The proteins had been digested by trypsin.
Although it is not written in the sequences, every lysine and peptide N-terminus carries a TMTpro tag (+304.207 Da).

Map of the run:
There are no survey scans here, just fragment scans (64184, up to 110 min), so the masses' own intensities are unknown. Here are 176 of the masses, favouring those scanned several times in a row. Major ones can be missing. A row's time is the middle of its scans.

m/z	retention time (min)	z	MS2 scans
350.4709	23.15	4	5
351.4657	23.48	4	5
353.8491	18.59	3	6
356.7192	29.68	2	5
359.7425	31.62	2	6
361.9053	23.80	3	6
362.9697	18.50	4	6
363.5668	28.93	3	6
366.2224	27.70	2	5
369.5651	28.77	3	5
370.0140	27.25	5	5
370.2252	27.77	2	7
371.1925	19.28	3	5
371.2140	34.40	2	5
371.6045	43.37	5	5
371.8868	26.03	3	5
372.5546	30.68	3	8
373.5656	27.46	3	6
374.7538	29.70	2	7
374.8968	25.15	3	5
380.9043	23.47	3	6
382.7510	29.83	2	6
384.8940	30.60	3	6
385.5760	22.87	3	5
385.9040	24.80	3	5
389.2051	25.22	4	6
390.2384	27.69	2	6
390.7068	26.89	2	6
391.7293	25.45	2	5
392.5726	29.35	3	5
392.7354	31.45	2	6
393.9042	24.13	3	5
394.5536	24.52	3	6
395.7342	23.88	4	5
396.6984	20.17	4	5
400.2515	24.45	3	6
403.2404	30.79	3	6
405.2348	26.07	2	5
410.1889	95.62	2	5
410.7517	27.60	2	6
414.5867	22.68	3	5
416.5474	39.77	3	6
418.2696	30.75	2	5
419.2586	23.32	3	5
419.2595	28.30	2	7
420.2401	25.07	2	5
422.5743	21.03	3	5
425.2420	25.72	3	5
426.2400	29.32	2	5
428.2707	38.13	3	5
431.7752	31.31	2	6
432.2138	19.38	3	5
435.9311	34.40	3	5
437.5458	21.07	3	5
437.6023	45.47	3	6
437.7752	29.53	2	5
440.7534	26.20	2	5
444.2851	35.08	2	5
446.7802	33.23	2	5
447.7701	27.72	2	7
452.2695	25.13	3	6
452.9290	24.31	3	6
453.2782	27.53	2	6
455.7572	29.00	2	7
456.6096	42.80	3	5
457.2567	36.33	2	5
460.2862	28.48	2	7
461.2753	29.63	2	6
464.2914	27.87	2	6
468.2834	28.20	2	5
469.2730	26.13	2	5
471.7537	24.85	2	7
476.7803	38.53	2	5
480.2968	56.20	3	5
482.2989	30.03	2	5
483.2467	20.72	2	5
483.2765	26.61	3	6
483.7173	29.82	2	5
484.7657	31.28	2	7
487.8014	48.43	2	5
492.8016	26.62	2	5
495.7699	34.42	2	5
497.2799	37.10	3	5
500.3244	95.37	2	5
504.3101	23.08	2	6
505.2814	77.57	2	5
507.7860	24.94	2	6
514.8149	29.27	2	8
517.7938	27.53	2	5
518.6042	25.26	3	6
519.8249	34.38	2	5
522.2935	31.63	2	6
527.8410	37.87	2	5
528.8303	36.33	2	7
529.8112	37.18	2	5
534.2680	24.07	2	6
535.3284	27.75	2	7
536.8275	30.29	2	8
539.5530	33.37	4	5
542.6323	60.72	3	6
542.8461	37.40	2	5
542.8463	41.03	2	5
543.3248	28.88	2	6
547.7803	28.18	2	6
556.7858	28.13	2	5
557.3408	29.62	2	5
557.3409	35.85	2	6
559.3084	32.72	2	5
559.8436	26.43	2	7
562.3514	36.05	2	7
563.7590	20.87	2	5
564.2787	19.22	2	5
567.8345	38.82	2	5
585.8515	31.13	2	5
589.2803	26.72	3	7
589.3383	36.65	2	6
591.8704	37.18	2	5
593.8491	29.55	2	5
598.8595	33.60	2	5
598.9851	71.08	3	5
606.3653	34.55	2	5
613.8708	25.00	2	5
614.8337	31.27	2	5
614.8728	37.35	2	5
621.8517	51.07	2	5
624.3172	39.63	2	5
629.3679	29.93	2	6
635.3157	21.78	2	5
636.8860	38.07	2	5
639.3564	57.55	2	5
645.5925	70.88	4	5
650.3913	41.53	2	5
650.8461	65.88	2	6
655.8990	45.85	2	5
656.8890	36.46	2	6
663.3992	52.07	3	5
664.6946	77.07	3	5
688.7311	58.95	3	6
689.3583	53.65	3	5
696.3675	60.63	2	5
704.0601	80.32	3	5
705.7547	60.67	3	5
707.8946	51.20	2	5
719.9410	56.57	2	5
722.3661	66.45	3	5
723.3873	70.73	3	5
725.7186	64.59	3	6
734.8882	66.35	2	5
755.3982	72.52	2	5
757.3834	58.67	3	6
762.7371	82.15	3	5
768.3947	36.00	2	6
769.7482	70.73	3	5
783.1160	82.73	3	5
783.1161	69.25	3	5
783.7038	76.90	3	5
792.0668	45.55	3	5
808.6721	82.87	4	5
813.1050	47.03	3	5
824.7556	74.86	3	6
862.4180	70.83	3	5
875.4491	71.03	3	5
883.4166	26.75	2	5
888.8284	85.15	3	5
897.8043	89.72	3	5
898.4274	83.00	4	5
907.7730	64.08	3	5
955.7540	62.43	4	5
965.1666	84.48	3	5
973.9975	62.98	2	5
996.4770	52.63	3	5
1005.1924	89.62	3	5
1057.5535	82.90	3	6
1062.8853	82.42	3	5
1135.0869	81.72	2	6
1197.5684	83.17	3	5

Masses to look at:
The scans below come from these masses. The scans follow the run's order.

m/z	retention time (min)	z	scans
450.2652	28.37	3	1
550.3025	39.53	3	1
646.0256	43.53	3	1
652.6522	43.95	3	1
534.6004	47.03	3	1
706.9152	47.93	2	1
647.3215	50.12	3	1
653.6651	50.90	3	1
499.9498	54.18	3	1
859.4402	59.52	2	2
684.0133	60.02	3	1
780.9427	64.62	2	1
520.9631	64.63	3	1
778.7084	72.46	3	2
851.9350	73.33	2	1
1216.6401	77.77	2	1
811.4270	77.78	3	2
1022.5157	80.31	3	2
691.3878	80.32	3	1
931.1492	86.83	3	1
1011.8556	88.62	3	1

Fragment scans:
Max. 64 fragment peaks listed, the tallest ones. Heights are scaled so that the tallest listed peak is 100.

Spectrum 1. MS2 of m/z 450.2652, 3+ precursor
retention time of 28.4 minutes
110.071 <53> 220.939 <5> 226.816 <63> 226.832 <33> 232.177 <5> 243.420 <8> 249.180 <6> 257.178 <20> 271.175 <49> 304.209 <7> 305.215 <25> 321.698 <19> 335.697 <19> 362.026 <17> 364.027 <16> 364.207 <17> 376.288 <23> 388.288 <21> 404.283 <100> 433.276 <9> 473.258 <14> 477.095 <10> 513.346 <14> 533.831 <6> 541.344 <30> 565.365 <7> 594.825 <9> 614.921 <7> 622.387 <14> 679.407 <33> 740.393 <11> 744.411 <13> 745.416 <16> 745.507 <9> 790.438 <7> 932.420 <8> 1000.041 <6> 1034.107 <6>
Ranked matches:
  VHQ[+0.9840]GGNK 98%
Labelled peaks:
110.07 Imm-H
271.18 b2++
305.22 tag ion
335.70 b3++
364.21 b4++
376.29 a1
404.28 b1
473.26 y6++
513.35 a2
541.34 b2
565.37 y2
622.39 y3
679.41 y4

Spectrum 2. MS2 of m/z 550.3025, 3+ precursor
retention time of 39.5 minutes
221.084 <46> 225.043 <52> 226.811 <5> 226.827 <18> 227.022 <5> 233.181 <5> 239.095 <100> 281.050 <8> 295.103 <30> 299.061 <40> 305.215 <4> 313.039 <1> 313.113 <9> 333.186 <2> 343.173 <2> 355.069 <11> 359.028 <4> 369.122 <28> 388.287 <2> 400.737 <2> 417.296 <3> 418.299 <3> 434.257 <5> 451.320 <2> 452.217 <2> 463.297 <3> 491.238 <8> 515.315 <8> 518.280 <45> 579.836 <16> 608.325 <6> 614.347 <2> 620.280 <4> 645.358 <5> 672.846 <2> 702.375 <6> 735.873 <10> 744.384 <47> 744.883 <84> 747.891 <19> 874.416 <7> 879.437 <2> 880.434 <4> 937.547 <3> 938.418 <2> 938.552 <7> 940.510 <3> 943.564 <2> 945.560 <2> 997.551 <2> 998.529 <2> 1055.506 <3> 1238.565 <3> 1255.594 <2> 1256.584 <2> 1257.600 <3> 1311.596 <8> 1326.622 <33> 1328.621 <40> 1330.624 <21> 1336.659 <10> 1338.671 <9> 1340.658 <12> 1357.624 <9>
Ranked matches:
  EYKEMNAR 90%
Labelled peaks:
305.22 tag ion
343.17 y3-NH3
434.26 b1
491.24 y4
515.32 b3++
518.28 y6-NH3++
579.84 b4++
608.33 y7++
620.28 y5
645.36 b5++
702.38 b6++

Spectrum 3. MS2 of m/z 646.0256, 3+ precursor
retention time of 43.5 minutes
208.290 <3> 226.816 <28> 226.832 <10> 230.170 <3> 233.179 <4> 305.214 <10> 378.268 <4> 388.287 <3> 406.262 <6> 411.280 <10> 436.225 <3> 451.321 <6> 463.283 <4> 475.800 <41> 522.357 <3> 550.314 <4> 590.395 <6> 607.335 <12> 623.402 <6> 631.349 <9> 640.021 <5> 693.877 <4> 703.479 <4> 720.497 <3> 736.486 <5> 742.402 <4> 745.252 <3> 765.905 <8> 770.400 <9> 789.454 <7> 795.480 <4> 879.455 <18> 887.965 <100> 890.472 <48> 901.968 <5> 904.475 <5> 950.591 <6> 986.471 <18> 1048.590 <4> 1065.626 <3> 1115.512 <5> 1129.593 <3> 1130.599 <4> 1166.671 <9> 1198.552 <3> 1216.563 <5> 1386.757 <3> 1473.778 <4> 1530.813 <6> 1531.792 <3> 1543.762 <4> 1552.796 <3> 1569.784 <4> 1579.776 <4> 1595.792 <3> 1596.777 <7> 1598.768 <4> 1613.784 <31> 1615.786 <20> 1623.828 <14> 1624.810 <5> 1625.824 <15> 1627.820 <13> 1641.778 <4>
Ranked matches:
  TGSGYTDETLKR 99%
Labelled peaks:
305.21 tag ion
378.27 a1
406.26 b1
411.28 y4++
463.28 b2
475.80 y5++
550.31 b3
590.40 y2-NH3
607.34 b4
640.02 prec-H2O+++
693.88 y9++
703.48 y3-NH3
720.50 y3
742.40 a5
765.91 y11++
770.40 b5
950.59 y5
986.47 b7
1048.59 y6-NH3
1065.63 y6
1115.51 b8
1166.67 y7
1198.55 b9-H2O
1216.56 b9
1386.76 y9
1473.78 y10
1530.81 y11

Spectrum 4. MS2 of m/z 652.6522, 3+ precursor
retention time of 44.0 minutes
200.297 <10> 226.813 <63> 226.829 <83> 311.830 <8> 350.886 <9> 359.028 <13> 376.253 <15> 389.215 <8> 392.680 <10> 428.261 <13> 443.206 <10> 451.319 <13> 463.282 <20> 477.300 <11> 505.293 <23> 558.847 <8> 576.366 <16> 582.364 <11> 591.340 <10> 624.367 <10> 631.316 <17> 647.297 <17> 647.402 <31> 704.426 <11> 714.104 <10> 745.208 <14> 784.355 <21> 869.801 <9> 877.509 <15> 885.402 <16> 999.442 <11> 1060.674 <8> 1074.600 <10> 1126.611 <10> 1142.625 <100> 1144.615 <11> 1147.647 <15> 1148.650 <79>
Ranked matches:
  ASLAM[+15.9949]YNTHEEVDR 65%
  ASIAM[+15.9949]YNTHEEVDR 35%
Labelled peaks (top candidate):
376.25 b1
389.22 y3
392.68 y6++
443.21 y7++
463.28 b2
576.37 b3
631.32 prec-CH4SO+++
647.30 y5
647.40 b4
784.36 y6
885.40 y7
999.44 y8

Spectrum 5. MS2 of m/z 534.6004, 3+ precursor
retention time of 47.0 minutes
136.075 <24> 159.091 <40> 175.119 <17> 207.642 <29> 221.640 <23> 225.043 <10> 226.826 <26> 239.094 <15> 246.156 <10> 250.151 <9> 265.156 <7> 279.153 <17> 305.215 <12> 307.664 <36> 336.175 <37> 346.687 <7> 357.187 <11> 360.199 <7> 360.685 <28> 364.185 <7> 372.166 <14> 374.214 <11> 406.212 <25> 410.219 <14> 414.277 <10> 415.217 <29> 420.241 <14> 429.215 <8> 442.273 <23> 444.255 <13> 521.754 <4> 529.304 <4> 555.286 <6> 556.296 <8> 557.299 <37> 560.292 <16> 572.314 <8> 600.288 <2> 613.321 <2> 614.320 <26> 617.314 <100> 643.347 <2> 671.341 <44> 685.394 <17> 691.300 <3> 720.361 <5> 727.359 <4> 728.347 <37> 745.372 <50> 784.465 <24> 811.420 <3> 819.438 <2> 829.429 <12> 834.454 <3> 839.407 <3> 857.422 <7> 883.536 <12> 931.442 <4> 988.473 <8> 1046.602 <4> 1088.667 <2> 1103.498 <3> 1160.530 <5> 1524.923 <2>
Ranked matches:
  HGDGWQGWQAR 99%
Labelled peaks:
159.09 Imm-W
175.12 y1
221.64 b1++
246.16 y2
250.15 b2++
305.22 tag ion
307.66 b3++
336.18 b4++
357.19 y3-NH3
372.17 int GWQ
374.21 y3
414.28 a1
429.22 b5++
442.27 b1
521.75 b7++
560.29 y4
600.29 y5-NH3
614.32 b3
617.31 y5
643.35 a4
671.34 b4
728.35 y6-NH3
745.37 y6
829.43 a5
839.41 b5-H2O
857.42 b5
988.47 y8
1103.50 y9
1160.53 y10
Probable co-eluting peptide: DHYVVIQPTAR (3+), giving y4 444.26, b2 557.30, y5 572.31, y6 685.39, b3 720.36, y7 784.47, y8 883.54, y9 1046.60

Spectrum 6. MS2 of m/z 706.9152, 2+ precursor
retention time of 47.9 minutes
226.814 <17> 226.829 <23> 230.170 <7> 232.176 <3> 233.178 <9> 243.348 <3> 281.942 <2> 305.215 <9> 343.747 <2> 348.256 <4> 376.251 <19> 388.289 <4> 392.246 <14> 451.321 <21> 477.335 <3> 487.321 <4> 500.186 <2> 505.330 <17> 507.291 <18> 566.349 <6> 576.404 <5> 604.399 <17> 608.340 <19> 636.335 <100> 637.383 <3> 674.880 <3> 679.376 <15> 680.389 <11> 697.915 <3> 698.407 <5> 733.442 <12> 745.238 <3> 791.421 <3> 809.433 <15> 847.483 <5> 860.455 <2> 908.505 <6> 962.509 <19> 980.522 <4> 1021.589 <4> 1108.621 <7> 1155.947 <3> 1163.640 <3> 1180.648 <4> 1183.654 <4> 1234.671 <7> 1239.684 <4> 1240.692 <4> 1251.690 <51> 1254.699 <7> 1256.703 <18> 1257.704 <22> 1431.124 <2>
Ranked matches:
  SLVENDK 99%
Labelled peaks:
305.22 tag ion
392.25 b1
451.32 y1
477.34 a2
487.32 b2-H2O
505.33 b2
566.35 y2
576.40 a3
604.40 b3
680.39 y3
697.92 prec-H2O++
698.41 prec-NH3++
733.44 b4
791.42 y4-H2O
809.43 y4
847.48 b5
908.51 y5
962.51 b6
1021.59 y6

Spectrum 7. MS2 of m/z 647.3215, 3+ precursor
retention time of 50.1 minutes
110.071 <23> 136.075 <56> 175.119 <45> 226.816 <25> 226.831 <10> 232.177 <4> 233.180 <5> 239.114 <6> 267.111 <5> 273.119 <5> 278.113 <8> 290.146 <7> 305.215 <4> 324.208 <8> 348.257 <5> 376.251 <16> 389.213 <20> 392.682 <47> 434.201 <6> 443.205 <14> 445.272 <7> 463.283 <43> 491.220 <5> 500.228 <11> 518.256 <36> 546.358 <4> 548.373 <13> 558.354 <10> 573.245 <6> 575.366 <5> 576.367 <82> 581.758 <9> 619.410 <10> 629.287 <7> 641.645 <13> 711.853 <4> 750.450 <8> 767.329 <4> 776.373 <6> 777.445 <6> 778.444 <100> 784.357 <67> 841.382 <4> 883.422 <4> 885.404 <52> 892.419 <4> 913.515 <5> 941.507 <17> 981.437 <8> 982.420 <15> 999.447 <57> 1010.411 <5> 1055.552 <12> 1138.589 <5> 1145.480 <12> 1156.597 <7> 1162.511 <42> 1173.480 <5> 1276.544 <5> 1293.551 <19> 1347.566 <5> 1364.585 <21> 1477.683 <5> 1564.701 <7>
Ranked matches:
  ASLAMYNTHEEVDR 65%
  ASIAMYNTHEEVDR 35%
Labelled peaks (top candidate):
110.07 Imm-H
136.08 Imm-Y
175.12 y1
239.11 int TH
273.12 y2-NH3
278.11 int YN
290.15 y2
305.22 tag ion
348.26 a1
376.25 b1
389.21 y3
392.68 y6++
434.20 y7-H2O++
443.21 y7++
445.27 b2-H2O
463.28 b2
491.22 y8-H2O++
500.23 y8++
518.26 y4
548.37 a3
558.35 b3-H2O
573.25 y9-NH3++
576.37 b3
581.76 y9++
629.29 y5-H2O
641.65 prec-NH3+++
711.85 b10++
750.45 a5
767.33 y6-NH3
776.37 b11++
778.44 b5
784.36 y6
883.42 b13++
885.40 y7
913.52 a6
941.51 b6
981.44 y8-H2O
982.42 y8-NH3
999.45 y8
1055.55 b7
1138.59 b8-H2O
1145.48 y9-NH3
1156.60 b8
1162.51 y9
1293.55 y10
1347.57 y11-NH3
1364.59 y11
1477.68 y12
1564.70 y13

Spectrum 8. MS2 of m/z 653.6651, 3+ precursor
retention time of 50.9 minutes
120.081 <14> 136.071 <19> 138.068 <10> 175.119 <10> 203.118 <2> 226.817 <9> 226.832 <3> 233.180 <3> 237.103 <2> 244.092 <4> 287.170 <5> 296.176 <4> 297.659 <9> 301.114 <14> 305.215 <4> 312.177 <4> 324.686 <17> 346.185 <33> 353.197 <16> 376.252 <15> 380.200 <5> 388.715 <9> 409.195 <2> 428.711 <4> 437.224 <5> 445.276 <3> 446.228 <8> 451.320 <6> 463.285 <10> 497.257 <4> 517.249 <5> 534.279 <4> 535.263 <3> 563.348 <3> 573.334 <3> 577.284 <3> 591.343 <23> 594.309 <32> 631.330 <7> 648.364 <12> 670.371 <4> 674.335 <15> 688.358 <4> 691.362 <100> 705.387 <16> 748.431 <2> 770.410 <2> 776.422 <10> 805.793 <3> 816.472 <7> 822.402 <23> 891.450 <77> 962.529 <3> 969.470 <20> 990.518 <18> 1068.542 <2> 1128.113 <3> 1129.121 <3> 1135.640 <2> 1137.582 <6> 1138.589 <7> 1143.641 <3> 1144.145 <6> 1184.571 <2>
Ranked matches:
  ASQGGADVFMPPANHR 99%
Labelled peaks:
120.08 Imm-F
175.12 y1
244.09 int GAD
297.66 y5++
301.11 int GGAD
305.22 tag ion
312.18 y2
346.19 y6++
376.25 b1
409.20 y3-NH3
445.28 b2-H2O
463.29 b2
497.26 y4
517.25 int PPANH
563.35 a3
573.33 b3-H2O
577.28 y5-NH3
591.34 b3
594.31 y5
631.33 b4-NH3
648.36 b4
674.34 y6-NH3
688.36 b5-NH3
691.36 y6
705.39 b5
748.43 a6
776.42 b6
822.40 y7
891.45 b7
969.47 y8
990.52 b8
1068.54 y9
1137.58 b9
1138.59 b9 13C

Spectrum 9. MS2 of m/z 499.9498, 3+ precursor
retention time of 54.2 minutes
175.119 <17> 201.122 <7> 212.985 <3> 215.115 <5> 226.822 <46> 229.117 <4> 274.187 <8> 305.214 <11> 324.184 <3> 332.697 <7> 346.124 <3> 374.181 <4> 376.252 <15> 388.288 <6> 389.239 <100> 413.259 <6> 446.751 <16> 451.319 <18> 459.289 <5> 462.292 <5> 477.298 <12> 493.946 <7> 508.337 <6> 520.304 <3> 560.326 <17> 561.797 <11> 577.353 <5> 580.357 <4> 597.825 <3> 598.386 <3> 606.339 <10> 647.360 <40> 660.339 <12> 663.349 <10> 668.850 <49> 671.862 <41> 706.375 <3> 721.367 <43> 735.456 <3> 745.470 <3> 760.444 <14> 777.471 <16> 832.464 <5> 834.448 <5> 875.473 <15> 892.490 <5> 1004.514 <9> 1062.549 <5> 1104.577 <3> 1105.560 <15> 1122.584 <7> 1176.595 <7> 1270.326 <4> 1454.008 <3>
Ranked matches:
  ATEDLSFRVR 99%
Labelled peaks:
175.12 y1
201.12 int LS
229.12 int DL
274.19 y2
305.21 tag ion
324.18 y5-NH3++
332.70 y5++
346.12 int TED
376.25 b1
389.24 y6++
413.26 y3-NH3
446.75 y7++
459.29 b2-H2O
477.30 b2
493.95 prec-H2O+++
560.33 y4-NH3
561.80 y9++
577.35 y4
606.34 b3
647.36 y5-NH3
721.37 b4
760.44 y6-NH3
777.47 y6
834.45 b5
875.47 y7-NH3
892.49 y7
1004.51 y8-NH3
1104.58 y9-H2O
1105.56 y9-NH3
1122.58 y9

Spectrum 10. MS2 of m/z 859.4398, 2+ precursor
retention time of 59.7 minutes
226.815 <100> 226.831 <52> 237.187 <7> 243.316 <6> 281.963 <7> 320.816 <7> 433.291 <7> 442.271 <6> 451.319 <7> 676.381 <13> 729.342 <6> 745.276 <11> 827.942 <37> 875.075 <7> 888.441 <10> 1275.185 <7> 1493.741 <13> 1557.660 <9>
Ranked matches: no reliable match

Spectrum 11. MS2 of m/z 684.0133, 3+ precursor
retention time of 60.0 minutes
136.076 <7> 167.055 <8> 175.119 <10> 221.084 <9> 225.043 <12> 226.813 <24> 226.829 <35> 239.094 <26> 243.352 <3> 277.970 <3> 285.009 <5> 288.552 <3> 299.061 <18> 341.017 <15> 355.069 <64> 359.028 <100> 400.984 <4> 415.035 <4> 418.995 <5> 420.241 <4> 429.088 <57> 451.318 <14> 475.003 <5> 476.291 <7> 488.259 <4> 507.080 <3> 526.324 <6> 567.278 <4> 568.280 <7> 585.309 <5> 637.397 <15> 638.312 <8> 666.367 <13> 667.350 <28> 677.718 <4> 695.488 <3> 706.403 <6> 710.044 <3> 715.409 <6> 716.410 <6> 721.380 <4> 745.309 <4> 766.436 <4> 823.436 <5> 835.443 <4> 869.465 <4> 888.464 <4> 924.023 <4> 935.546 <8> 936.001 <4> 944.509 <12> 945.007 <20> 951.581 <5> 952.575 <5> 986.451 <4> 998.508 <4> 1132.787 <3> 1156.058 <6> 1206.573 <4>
Ranked matches:
  DM[+15.9949]AFNSPNSEWK 90%
Labelled peaks:
420.24 b1
451.32 y1
567.28 b2
637.40 y2
638.31 b3
721.38 b4-CH4SO
766.44 y3
986.45 b6

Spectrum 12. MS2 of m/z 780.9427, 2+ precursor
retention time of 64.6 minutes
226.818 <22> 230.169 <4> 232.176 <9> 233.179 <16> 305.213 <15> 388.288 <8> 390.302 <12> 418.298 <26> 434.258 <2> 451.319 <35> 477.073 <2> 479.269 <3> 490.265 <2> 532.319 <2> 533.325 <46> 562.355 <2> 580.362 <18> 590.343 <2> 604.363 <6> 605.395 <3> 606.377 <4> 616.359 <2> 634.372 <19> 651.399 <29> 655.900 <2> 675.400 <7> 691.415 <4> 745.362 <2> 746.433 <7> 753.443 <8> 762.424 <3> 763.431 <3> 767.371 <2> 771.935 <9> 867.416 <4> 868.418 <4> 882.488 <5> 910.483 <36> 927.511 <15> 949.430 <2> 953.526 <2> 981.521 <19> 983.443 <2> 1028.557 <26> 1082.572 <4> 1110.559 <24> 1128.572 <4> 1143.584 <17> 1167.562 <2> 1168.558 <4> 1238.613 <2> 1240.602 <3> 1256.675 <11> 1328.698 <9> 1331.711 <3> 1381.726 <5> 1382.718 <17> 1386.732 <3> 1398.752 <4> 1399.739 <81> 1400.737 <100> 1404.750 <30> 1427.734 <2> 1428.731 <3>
Ranked matches:
  LDTFEAEK 99%
Labelled peaks:
305.21 tag ion
390.30 a1
418.30 b1
451.32 y1
533.33 b2
562.36 y2-H2O
580.36 y2
606.38 a3
616.36 b3-H2O
634.37 b3
651.40 y3
762.42 y4-H2O
763.43 b4-H2O
771.94 prec-H2O++
882.49 a5
910.48 b5
927.51 y5
953.53 a6
981.52 b6
1028.56 y6
1082.57 a7
1110.56 b7
1143.58 y7

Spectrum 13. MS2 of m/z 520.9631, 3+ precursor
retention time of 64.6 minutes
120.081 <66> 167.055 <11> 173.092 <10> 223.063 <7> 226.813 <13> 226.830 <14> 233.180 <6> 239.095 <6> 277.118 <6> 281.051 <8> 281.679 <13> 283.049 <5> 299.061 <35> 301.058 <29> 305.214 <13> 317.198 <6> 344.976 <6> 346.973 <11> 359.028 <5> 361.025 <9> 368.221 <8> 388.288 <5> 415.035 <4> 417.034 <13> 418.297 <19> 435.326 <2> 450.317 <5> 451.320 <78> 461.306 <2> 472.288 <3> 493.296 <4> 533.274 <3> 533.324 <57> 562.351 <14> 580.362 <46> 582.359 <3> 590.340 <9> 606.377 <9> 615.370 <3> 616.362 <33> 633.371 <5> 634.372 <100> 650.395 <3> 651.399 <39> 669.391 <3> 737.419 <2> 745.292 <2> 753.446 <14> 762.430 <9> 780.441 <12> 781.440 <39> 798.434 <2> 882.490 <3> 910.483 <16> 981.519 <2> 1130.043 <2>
The same neutral mass as scan 12, in a different charge state and at about the same time. The peaks in common include scan 12's b1, b2, b3, b5, b6, y1, y2 and y3.
Ranked matches:
  LDTFEAEK 99%
Labelled peaks:
120.08 Imm-F
277.12 int FE
281.68 y2-H2O++
305.21 tag ion
317.20 y3-H2O++
418.30 b1
451.32 y1
533.32 b2
562.35 y2-H2O
580.36 y2
606.38 a3
616.36 b3-H2O
634.37 b3
651.40 y3
753.45 a4
762.43 y4-H2O
780.44 y4
781.44 b4
882.49 a5
910.48 b5
981.52 b6

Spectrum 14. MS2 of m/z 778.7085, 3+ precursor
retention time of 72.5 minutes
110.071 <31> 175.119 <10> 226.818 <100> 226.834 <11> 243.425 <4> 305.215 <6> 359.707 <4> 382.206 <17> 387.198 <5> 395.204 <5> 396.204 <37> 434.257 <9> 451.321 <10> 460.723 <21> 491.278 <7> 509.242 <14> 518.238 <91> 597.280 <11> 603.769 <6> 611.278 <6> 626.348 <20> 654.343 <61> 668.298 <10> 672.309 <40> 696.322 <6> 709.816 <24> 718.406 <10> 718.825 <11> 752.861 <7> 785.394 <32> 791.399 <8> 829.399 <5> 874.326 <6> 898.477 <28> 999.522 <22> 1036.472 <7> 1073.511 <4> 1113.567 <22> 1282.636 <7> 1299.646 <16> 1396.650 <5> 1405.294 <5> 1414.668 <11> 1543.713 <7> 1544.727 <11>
Ranked matches:
  EGYHQ[+0.9840]DWNTLIYNYGR 99%
Labelled peaks:
110.07 Imm-H
175.12 y1
305.22 tag ion
387.20 b4-H2O++
395.20 y3
396.20 b4++
434.26 b1
460.72 b5++
491.28 b2
509.24 y4
518.24 b6++
611.28 b7++
626.35 a3
654.34 b3
668.30 b8++
672.31 y5
709.82 b9-H2O++
718.83 b9++
785.39 y6
791.40 b4
898.48 y7
999.52 y8
1113.57 y9
1299.65 y10
1414.67 y11
1543.71 y12
1544.73 y12 13C

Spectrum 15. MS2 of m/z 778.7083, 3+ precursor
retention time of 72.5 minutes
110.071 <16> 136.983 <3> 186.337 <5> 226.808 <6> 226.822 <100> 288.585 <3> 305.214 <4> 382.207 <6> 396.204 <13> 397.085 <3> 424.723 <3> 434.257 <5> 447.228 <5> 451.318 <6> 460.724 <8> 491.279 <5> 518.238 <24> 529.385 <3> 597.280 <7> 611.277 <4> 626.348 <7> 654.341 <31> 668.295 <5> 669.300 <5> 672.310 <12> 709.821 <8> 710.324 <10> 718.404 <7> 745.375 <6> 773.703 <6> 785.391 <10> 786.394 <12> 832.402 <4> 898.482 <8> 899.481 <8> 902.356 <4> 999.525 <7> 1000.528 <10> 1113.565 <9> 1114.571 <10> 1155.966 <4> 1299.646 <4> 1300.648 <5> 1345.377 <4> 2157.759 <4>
The same precursor as scan 14 and at about the same time. Shared peaks include that scan's b7++, b8++, y5, y6, y7, y8, y9 and y10.
Ranked matches:
  EGYHQ[+0.9840]DWNTLIYNYGR 99%
Labelled peaks:
110.07 Imm-H
305.21 tag ion
396.20 b4++
434.26 b1
460.72 b5++
491.28 b2
518.24 b6++
611.28 b7++
626.35 a3
654.34 b3
668.30 b8++
672.31 y5
709.82 b9-H2O++
710.32 b9-H2O++ 13C
785.39 y6
898.48 y7
899.48 y7 13C
999.53 y8
1113.57 y9
1114.57 y9 13C
1299.65 y10
1300.65 y10 13C

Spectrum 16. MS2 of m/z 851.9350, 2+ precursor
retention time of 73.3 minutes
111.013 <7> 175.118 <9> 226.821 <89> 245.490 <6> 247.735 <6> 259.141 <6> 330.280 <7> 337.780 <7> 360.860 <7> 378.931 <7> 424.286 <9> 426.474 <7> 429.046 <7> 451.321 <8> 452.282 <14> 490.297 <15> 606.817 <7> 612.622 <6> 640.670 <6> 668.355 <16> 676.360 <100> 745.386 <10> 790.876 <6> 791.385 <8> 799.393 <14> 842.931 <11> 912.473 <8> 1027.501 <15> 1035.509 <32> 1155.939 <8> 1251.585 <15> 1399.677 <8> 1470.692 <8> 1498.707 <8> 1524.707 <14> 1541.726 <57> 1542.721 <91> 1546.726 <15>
Ranked matches:
  FTDMIDGQ[+0.9840]TITR 98%
Labelled peaks:
175.12 y1
259.14 y2-NH3
424.29 a1
452.28 b1
490.30 y4
668.36 b3
676.36 y6
791.39 y7
799.39 b4
842.93 prec-H2O++
912.47 b5
1027.50 b6
1035.51 y9
1251.59 y11

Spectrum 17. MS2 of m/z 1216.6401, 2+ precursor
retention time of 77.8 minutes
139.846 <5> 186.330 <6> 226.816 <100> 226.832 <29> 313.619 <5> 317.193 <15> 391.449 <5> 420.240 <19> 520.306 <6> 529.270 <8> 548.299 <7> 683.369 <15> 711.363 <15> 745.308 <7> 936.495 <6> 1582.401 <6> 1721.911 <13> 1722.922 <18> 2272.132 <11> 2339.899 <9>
Ranked matches:
  DQYPQVDLIAGNLATPDAAR 90%
Labelled peaks:
317.19 y3
420.24 b1
520.31 a2
529.27 y5
548.30 b2
683.37 a3
711.36 b3
1721.91 y17
1722.92 y17 13C

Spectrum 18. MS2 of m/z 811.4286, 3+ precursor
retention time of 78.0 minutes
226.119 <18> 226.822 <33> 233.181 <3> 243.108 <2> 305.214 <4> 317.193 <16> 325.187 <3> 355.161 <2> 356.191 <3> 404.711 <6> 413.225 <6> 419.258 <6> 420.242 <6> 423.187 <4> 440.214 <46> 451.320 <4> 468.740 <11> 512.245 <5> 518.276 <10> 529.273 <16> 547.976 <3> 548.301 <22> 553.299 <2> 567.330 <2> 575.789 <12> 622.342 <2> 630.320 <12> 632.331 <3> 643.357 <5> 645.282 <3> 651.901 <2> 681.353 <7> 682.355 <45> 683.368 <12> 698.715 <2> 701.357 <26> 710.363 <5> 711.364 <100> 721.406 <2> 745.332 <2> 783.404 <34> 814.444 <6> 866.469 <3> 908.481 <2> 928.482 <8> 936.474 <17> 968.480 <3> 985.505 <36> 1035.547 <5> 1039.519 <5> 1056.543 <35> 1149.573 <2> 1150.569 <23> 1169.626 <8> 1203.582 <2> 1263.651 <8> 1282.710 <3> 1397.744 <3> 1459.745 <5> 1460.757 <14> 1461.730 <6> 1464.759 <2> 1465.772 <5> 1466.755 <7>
The same neutral mass as scan 17, at another charge and at about the same time. Recurring here: scan 17's b1, b2, b3, y3 and y5.
Ranked matches:
  DQYPQVDLIAGNLATPDAAR 99%
Labelled peaks:
226.12 int PQ
243.11 int AGN
305.21 tag ion
317.19 y3
325.19 int PQV
355.16 int PDAA
356.19 int IAGN
420.24 b1
440.21 int PQVD
512.25 y5-NH3
529.27 y5
548.30 b2
553.30 int PQVDL
630.32 y6
683.37 a3
701.36 y7
711.36 b3
814.44 y8
908.48 a5
928.48 y9
936.47 b5
968.48 y10-NH3
985.51 y10
1035.55 b6
1039.52 y11-NH3
1056.54 y11
1150.57 b7
1169.63 y12
1263.65 b8
1282.71 y13
1397.74 y14

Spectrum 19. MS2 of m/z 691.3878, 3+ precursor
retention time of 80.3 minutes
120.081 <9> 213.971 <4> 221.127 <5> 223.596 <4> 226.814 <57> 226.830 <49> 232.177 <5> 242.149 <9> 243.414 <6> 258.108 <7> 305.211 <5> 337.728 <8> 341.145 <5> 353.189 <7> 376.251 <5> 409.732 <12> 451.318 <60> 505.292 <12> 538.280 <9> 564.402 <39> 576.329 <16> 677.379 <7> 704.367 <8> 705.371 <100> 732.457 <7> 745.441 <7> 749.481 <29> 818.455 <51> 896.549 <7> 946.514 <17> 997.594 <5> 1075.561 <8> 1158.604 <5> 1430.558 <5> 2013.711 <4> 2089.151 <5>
Ranked matches:
  AEAELQETFGQLK 99%
Labelled peaks:
120.08 Imm-F
242.15 int LQ
258.11 int QE
305.21 tag ion
376.25 b1
451.32 y1
505.29 b2
564.40 y2
576.33 b3
677.38 a4
705.37 b4
732.46 y4-NH3
749.48 y4
818.46 b5
896.55 y5
946.51 b6
997.59 y6
1075.56 b7

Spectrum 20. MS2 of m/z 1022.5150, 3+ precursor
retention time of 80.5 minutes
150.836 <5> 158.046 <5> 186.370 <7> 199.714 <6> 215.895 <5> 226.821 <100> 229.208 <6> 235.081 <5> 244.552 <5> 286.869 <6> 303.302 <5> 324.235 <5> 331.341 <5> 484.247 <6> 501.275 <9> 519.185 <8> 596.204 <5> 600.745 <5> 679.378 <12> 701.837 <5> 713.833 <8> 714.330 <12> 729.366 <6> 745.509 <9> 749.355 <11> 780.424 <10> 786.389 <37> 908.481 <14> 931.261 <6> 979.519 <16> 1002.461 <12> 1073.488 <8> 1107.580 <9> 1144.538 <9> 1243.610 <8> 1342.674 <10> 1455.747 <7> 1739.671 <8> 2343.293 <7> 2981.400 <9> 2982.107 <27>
Ranked matches:
  NM[+15.9949]ITGAAQM[+15.9949]DGAILVVAATDGPMPQTR 99%
Labelled peaks:
484.25 y4-NH3
501.28 y4
679.38 b3
729.37 y6
780.42 b4
786.39 y7
908.48 b6
979.52 b7
1002.46 y9
1073.49 y10
1107.58 b8
1144.54 y11
1243.61 y12
1342.67 y13
1455.75 y14

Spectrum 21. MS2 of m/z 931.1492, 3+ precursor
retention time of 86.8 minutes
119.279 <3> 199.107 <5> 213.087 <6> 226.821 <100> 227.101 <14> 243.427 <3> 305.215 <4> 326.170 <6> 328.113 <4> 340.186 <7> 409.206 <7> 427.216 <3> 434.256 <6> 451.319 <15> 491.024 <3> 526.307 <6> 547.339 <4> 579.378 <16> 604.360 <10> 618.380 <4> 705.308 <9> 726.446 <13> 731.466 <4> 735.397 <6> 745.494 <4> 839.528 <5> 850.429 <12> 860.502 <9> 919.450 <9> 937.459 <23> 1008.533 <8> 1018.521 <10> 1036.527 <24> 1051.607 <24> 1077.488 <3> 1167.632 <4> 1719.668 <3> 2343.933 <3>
Ranked matches:
  ELGMDSVPELSYDPDLFQK 99%
Labelled peaks:
199.11 int PE-CO
213.09 int DP
227.10 int PE
305.22 tag ion
326.17 int VPE
328.11 int DPD
340.19 int PEL
427.22 int PELS
434.26 b1
451.32 y1
526.31 y6++
547.34 b2
579.38 y2
604.36 b3
705.31 int PELSYD
726.45 y3
735.40 b4
839.53 y4
850.43 b5
919.45 b6-H2O
937.46 b6
1008.53 a7
1018.52 b7-H2O
1036.53 b7
1051.61 y6

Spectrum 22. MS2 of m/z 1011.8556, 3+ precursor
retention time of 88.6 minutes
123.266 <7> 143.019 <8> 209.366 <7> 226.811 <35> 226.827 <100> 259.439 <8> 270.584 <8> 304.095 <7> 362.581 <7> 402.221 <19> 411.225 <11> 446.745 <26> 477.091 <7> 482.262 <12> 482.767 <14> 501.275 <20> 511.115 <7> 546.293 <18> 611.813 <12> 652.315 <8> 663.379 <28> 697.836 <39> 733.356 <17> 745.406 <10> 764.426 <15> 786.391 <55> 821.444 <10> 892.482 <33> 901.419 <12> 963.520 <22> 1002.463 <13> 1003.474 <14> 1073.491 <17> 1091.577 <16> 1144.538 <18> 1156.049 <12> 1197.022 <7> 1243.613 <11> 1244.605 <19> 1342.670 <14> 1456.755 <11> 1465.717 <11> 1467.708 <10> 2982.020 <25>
Compared with scan 20, this peptide measures about 31.98 Da lighter. The peaks in common include scan 20's y4, y7, y9, y10, y11, y12 and y13.
Ranked matches:
  NMITGAAQMDGAILVVAATDGPMPQTR 99%
Labelled peaks:
304.10 int MDG
501.28 y4
663.38 b3
764.43 b4
786.39 y7
821.44 b5
892.48 b6
901.42 y8
963.52 b7
1002.46 y9
1003.47 y9 13C
1073.49 y10
1091.58 b8
1144.54 y11
1243.61 y12
1342.67 y13
1465.72 b12

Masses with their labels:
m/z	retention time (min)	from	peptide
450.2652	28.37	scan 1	VHQ[+0.9840]GGNK
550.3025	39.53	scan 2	EYKEMNAR
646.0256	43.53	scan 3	TGSGYTDETLKR
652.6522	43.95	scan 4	ASLAM[+15.9949]YNTHEEVDR (I or L uncertain)
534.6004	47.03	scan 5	HGDGWQGWQAR
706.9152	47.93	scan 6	SLVENDK
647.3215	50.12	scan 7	ASLAMYNTHEEVDR (I or L uncertain)
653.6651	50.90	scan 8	ASQGGADVFMPPANHR
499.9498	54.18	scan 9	ATEDLSFRVR
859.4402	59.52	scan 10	unassigned
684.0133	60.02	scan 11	DM[+15.9949]AFNSPNSEWK
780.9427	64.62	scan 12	LDTFEAEK
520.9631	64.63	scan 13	LDTFEAEK
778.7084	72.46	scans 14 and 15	EGYHQ[+0.9840]DWNTLIYNYGR
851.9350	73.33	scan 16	FTDMIDGQ[+0.9840]TITR
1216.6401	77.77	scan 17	DQYPQVDLIAGNLATPDAAR
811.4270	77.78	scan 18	DQYPQVDLIAGNLATPDAAR
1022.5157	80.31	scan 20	NM[+15.9949]ITGAAQM[+15.9949]DGAILVVAATDGPMPQTR
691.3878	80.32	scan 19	AEAELQETFGQLK
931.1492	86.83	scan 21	ELGMDSVPELSYDPDLFQK
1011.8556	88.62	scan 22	NMITGAAQMDGAILVVAATDGPMPQTR